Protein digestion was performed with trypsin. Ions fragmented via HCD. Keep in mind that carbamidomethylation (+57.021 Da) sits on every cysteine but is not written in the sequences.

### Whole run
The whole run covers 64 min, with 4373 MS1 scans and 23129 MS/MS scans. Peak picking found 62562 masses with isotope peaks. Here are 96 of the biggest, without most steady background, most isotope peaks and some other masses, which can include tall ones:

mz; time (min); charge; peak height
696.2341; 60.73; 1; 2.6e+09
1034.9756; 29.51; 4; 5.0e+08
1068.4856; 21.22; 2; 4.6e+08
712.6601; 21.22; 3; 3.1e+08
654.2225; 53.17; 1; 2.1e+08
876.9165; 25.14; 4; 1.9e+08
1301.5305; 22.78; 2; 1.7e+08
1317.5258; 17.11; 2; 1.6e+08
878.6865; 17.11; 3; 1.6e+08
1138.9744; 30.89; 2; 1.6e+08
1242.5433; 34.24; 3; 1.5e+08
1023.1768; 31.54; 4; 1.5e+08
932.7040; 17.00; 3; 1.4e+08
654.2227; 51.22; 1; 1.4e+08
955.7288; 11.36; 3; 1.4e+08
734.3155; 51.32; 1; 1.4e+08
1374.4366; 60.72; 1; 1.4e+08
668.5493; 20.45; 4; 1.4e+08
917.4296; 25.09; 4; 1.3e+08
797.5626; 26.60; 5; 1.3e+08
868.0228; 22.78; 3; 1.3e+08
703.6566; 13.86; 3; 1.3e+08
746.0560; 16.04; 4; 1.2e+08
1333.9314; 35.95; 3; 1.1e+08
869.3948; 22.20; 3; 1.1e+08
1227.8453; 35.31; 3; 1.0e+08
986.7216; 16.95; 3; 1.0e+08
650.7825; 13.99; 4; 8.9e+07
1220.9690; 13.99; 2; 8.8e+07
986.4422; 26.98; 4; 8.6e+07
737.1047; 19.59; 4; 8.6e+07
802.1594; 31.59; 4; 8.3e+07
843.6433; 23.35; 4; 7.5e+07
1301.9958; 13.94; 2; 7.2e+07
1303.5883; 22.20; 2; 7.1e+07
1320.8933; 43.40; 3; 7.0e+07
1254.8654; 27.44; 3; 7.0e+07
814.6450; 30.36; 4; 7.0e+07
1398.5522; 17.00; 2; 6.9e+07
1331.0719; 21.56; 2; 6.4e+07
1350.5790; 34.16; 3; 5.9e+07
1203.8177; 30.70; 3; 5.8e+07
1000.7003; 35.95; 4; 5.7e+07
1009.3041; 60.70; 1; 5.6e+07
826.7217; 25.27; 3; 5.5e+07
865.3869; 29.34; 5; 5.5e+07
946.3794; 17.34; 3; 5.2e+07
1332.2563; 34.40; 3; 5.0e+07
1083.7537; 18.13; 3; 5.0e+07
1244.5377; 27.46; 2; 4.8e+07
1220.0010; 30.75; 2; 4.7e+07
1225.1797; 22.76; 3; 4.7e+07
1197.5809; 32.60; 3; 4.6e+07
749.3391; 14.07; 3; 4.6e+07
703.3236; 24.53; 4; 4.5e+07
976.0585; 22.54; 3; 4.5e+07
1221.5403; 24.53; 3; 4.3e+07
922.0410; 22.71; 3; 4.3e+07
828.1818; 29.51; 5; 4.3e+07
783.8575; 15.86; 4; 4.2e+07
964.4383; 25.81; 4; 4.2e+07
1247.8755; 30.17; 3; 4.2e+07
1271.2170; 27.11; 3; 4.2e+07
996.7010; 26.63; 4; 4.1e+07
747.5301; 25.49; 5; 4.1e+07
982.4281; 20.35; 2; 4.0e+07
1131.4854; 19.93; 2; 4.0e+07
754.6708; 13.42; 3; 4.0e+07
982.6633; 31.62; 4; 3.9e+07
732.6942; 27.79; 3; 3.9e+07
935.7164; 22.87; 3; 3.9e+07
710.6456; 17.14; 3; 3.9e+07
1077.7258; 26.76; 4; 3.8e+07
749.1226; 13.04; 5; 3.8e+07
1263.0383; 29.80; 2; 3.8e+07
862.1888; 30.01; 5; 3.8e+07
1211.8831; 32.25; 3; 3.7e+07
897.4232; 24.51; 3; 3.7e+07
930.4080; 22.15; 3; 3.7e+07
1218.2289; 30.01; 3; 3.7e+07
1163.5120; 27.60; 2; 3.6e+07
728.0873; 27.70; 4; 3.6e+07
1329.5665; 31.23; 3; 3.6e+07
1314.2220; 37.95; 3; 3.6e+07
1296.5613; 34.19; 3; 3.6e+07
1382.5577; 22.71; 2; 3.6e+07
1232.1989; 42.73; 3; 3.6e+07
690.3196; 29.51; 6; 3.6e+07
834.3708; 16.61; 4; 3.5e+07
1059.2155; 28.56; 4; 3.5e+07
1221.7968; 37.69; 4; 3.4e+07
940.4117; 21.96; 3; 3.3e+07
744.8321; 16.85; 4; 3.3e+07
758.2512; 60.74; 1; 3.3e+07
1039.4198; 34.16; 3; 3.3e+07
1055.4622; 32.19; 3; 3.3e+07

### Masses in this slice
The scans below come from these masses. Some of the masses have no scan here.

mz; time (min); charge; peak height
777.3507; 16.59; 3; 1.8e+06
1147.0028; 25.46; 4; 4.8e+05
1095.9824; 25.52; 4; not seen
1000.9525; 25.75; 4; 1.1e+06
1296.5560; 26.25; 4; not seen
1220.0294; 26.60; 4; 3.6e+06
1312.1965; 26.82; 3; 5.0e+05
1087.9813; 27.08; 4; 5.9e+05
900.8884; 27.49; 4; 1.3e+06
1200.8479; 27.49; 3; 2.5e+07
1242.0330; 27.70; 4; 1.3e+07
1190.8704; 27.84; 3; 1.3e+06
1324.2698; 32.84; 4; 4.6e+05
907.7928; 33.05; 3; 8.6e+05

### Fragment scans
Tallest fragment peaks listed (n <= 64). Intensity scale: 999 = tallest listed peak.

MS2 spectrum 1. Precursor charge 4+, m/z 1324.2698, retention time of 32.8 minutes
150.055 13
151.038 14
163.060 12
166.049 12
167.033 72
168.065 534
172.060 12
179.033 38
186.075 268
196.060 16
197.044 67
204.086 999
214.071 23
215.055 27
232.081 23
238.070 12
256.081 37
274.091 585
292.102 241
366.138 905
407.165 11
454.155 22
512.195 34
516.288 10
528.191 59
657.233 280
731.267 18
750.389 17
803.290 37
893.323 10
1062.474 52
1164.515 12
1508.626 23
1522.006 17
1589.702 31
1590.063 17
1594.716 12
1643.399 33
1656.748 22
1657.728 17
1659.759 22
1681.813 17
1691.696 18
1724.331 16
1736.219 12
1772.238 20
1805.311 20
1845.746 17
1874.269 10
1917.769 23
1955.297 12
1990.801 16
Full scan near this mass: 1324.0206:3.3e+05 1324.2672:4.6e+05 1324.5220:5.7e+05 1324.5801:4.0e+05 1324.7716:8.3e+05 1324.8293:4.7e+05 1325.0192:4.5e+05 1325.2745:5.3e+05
What each peak is: -
Proposed peptide: no confident match

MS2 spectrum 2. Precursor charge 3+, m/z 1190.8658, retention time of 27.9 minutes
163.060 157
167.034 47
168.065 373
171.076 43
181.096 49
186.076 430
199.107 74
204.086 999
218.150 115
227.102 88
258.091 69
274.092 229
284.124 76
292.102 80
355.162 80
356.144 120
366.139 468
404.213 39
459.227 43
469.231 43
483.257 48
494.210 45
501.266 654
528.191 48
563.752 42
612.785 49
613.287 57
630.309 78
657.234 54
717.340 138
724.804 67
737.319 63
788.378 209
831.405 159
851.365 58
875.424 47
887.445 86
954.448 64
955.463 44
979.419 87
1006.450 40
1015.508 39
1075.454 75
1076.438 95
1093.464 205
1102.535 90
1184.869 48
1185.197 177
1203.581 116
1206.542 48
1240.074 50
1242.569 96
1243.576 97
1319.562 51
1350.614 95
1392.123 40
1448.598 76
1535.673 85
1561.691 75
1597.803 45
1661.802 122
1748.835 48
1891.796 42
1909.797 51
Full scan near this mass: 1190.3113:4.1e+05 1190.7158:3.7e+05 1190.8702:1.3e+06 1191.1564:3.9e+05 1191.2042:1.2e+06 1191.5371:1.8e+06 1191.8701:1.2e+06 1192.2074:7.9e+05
What each peak is:
- y2, 218.150
- y4, 404.213
- y5, 501.266
- y6, 630.309
- y7, 717.340
- y8, 788.378
- y9, 887.445
- y10, 1015.508
- y11, 1102.535
- y12, 1203.581
- y13, 1350.614
- y16, 1661.802
- y16^2, 831.405
- y17, 1748.835
- b6, 737.319
- b7, 851.365
- b8, 979.419
- b9, 1093.464
- b11, 1319.562
- b12, 1448.598
- b12^2, 724.804
- b13, 1561.691
- b16, 1909.797
- b24^2, 1392.123
- b27^2, 1535.673
- y5-H2O, 483.257
- y6-NH3, 613.287
- y16-CH4SO, 1597.803
- b9-H2O, 1075.454
- b9-NH3, 1076.438
- b16-H2O, 1891.796
- p-H2O^3, 1184.869
- p-NH3^3, 1185.197
- internal PT-H2O, 181.096
- internal PT, 199.107
- internal PE, 227.102
- internal EPG, 284.124
- internal PGEA, 355.162
- internal PEE, 356.144
- internal PTLM(+15.99), 459.227
- internal PEEL, 469.231
- internal HNQN, 494.210
Proposed peptide: ENENIHNQNPEELCTSPTLM(+15.99)TSQVASEPGEAK [firm]

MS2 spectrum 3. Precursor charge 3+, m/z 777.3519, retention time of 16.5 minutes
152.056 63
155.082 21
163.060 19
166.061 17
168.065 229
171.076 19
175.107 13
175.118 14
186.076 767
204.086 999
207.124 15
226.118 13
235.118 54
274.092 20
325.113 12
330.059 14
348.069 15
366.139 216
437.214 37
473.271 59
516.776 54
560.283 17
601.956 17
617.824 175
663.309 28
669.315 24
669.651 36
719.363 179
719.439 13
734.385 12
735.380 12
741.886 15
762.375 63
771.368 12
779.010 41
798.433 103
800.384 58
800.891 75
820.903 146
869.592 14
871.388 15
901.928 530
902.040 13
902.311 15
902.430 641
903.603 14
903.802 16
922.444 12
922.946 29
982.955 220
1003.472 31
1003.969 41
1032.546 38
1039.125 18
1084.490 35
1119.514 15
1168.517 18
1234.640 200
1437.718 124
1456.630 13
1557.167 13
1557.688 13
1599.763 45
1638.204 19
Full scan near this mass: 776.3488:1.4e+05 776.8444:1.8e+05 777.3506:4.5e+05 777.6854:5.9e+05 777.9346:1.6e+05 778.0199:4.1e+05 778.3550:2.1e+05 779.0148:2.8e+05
What each peak is:
- y4, 473.271
- y7, 798.433
- y9, 1032.546
- y9^2, 516.776
- b4, 437.214
- b6, 663.309
- b7, 762.375
- a2, 175.107
- a7, 734.385
- HexNAc-2H2O oxonium, 168.065
- HexNAc-H2O oxonium, 186.076
- HexNAc oxonium, 204.086
- HexHexNAc oxonium, 366.139
- Y0^2, 617.824
- Y1^2, 719.363
- Y0, 1234.640
- Y1, 1437.718
- internal PH-CO, 207.124
- internal PQ, 226.118
- internal PH, 235.118
- internal PHPEV, 560.283
Proposed peptide: TTPHPEVPQTK with O-linked sugar of composition HexNAc3Hex3 (+1095.397 Da); the site is not settled [good]

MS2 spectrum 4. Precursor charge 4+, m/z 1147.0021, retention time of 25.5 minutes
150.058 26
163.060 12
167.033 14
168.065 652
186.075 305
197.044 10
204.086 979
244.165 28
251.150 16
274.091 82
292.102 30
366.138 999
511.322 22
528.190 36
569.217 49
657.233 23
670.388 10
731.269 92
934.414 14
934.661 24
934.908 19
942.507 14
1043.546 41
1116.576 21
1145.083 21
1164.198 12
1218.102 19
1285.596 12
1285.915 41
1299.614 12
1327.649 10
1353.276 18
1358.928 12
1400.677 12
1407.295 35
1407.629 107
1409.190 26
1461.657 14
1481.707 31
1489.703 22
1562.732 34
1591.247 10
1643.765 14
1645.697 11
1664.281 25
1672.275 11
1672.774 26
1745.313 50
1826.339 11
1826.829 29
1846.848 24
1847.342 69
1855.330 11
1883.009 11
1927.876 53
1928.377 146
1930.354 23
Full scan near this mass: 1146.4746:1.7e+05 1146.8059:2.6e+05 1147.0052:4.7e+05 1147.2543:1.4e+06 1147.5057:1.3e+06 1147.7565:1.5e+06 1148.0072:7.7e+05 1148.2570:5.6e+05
What each peak is: -
Proposed peptide: unknown

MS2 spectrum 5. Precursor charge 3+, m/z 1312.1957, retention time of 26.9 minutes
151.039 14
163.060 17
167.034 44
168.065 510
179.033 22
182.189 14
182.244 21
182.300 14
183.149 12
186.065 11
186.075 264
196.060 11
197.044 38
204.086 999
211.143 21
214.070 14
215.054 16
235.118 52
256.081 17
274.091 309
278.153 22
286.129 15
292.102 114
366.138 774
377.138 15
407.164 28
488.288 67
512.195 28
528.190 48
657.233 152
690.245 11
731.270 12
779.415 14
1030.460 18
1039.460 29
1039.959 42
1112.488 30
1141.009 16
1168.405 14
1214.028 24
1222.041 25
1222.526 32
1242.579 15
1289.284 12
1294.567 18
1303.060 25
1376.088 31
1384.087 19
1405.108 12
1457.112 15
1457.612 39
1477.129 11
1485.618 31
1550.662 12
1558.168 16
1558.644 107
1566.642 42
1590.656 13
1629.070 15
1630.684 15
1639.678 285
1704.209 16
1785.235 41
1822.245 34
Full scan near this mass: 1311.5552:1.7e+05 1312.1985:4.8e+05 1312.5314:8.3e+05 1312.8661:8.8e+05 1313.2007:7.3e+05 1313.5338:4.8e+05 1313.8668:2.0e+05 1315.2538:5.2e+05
What each peak is:
- y2, 278.153
- y4, 488.288
- y6, 779.415
- b2, 235.118
- b3-H2O, 377.138
- HexNAc-2H2O oxonium, 168.065
- HexNAc-H2O oxonium, 186.075
- HexNAc oxonium, 204.086
- NeuAc-H2O oxonium, 274.091
- NeuAc oxonium, 292.102
- HexHexNAc oxonium, 366.138
- HexHexNAcFuc oxonium, 512.195
- Hex2HexNAc oxonium, 528.190
- HexHexNAcNeuAc oxonium, 657.233
- Y1^2, 1039.460
- Y1+Fuc^2, 1112.488
- Y2^2, 1141.009
- Y2+Fuc^2, 1214.028
- Y3^2, 1222.041
- Y4^2, 1303.060
- Y5^2, 1384.087
- internal PL-CO, 183.149
- internal PL, 211.143
- Y1^2 iso1, 1039.959
Proposed peptide: HPCN(+2059.73)ITEEDYQPLMK [good]

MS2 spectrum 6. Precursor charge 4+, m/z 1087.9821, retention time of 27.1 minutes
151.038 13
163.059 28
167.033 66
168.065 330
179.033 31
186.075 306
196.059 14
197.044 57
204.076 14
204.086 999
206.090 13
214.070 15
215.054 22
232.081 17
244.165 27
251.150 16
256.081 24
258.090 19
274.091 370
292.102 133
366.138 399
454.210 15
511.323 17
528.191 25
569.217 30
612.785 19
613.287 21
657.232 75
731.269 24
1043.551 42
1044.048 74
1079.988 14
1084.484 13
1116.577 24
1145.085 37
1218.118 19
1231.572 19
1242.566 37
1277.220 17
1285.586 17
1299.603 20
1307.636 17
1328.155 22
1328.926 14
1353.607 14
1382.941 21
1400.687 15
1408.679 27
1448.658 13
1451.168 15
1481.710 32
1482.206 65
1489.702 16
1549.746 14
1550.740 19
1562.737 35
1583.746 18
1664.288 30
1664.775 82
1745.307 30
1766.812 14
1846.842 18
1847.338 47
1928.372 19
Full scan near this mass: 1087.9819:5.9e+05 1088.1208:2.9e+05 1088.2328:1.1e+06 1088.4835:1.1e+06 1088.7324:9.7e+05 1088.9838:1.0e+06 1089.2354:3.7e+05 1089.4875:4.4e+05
What each peak is: -
Proposed peptide: unassigned

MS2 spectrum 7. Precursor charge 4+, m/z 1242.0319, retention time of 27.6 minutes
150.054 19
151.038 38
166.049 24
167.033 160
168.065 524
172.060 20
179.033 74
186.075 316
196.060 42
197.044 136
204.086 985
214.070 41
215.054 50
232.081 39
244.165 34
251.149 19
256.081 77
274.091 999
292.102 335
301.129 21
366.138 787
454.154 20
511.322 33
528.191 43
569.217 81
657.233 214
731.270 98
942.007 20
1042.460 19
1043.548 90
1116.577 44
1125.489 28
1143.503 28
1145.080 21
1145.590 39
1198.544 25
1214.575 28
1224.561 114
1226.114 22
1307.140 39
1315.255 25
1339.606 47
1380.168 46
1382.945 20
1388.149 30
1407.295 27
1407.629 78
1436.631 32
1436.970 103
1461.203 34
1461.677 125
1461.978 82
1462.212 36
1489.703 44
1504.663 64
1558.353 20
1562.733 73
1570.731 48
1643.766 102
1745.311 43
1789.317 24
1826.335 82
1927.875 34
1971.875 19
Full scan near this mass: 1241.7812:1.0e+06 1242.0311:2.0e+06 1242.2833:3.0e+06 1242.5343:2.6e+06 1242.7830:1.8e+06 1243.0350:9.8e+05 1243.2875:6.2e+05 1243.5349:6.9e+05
What each peak is: -
Proposed peptide: no reliable match

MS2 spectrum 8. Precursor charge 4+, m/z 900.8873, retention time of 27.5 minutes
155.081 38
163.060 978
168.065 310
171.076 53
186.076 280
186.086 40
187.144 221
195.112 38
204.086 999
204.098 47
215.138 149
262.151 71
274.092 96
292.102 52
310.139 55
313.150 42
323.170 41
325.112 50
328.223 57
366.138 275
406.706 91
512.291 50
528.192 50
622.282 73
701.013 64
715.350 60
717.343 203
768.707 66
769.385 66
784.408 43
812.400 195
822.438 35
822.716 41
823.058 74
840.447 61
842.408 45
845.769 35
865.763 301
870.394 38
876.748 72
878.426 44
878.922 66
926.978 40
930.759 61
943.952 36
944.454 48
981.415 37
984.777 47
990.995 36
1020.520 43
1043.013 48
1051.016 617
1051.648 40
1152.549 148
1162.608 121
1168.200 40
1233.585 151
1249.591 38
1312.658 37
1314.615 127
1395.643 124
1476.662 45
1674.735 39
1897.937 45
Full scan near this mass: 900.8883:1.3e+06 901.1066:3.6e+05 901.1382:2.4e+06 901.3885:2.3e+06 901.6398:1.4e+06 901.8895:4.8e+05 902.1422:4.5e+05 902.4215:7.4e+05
What each peak is:
- y2, 262.151
- y4, 512.291
- y14^2, 842.408
- b2, 215.138
- b3, 328.223
- a2, 187.144
- HexNAc-2H2O oxonium, 168.065
- HexNAc-H2O oxonium, 186.076
- HexNAc oxonium, 204.086
- HexHexNAc oxonium, 366.138
- Hex2HexNAc oxonium, 528.192
- Y1^3, 701.013
- Y2^3, 768.707
- Y3^3, 822.716
- Y4^3, 876.748
- Y5^3, 930.759
- Y1^2, 1051.016
- Y2^2, 1152.549
- Y3^2, 1233.585
- Y4^2, 1314.615
- Y5^2, 1395.643
- Y0, 1897.937
- Y3^3 iso1, 823.058
Proposed peptide: TILVDNNTWNNTHISR carrying about 1703 Da of N-glycan of unsettled composition [good]

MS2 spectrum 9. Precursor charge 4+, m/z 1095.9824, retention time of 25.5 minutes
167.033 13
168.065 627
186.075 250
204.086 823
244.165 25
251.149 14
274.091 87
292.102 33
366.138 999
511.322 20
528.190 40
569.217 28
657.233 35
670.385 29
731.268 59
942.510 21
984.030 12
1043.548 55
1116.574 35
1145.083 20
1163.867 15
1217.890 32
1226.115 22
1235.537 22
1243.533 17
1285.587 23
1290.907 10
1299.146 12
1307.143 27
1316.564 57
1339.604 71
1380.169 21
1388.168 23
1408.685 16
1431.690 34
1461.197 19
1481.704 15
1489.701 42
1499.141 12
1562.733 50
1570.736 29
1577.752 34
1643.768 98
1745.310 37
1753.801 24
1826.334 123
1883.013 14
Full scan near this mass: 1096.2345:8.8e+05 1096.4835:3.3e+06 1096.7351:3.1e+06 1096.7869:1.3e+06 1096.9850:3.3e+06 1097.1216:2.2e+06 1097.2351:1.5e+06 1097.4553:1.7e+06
What each peak is: -
Proposed peptide: unknown

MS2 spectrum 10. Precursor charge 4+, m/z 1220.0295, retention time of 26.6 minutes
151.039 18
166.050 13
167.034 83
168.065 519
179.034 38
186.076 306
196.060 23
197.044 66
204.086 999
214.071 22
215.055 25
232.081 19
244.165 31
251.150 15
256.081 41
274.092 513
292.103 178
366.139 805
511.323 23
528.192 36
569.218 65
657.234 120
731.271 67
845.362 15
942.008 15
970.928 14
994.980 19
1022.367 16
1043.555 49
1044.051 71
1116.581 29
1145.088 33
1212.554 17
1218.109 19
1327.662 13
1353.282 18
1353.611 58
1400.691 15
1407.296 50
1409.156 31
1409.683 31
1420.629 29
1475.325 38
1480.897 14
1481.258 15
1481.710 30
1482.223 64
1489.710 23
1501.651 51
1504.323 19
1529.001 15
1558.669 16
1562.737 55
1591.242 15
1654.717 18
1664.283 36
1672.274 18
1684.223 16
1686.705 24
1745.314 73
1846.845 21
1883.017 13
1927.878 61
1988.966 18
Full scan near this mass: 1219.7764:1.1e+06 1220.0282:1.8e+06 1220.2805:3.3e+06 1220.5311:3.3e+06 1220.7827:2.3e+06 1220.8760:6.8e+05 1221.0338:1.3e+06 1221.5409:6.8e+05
What each peak is: -
Proposed peptide: no confident match

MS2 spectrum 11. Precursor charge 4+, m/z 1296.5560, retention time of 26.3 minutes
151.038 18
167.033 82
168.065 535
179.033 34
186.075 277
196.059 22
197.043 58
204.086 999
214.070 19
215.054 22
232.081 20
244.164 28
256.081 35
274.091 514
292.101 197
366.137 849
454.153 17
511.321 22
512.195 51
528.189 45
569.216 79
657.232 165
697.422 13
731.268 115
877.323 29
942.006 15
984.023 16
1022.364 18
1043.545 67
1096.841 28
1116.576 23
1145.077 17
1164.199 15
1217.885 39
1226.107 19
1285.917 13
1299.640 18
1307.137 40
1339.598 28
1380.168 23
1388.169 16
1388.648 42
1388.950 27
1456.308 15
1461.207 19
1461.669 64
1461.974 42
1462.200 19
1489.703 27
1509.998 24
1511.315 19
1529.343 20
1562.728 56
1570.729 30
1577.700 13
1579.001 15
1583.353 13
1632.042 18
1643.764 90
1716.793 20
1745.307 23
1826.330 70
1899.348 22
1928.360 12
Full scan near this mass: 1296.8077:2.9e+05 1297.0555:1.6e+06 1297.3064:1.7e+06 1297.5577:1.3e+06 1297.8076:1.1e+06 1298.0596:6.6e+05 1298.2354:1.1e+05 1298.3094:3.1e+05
What each peak is: -
Proposed peptide: no peptide assigned

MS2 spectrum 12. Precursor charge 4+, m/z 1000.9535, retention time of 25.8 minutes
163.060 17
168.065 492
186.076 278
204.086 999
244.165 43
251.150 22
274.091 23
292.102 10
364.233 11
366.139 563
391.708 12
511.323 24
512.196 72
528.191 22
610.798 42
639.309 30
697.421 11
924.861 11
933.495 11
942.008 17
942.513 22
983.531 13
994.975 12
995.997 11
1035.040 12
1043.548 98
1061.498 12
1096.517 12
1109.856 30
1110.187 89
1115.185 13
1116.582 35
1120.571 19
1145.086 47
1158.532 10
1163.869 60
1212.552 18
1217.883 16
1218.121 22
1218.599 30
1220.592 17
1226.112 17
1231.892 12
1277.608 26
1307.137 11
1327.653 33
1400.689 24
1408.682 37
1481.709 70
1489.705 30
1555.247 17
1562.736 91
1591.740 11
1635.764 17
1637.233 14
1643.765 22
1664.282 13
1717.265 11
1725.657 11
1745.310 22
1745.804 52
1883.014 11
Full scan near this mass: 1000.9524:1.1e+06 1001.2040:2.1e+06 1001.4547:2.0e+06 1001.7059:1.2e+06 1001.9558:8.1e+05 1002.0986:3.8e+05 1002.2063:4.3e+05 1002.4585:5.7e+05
What each peak is:
- y2, 244.165
- y5, 511.323
- y7, 697.421
- b2, 251.150
- b3, 364.233
- HexNAc-2H2O oxonium, 168.065
- HexNAc-H2O oxonium, 186.076
- HexNAc oxonium, 204.086
- HexHexNAc oxonium, 366.139
- HexHexNAcFuc oxonium, 512.196
- Hex2HexNAc oxonium, 528.191
- Y0^2, 942.008
- Y1^2, 1043.548
- Y1+Fuc^2, 1116.582
- Y2^2, 1145.086
- Y2+Fuc^2, 1218.121
- Y3^2, 1226.112
- Y4^2, 1307.137
- Y0, 1883.014
- Y0^2 iso1, 942.513
Proposed peptide: LHINHNNLTESVGPLPK with an N-glycan of about 2118 Da, composition not settled [good]

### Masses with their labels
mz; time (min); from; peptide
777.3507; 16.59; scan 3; TTPHPEVPQTK, carrying O-linked sugar of composition HexNAc3Hex3 (+1095.397 Da) at an undetermined site
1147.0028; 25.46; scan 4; no label
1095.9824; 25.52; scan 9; no label
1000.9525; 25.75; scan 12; LHINHNNLTESVGPLPK plus an N-glycan near 2118 Da; its composition is open
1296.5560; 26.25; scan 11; no label
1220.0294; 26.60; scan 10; no label
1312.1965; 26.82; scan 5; HPCN(+2059.73)ITEEDYQPLMK
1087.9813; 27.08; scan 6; no label
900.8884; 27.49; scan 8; TILVDNNTWNNTHISR carrying about 1703 Da of N-glycan of unsettled composition
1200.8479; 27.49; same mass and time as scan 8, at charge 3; TILVDNNTWNNTHISR with an N-glycan of about 1703 Da, composition not settled
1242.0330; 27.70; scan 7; no label
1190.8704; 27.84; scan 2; ENENIHNQNPEELCTSPTLM(+15.99)TSQVASEPGEAK
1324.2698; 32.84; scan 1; no label
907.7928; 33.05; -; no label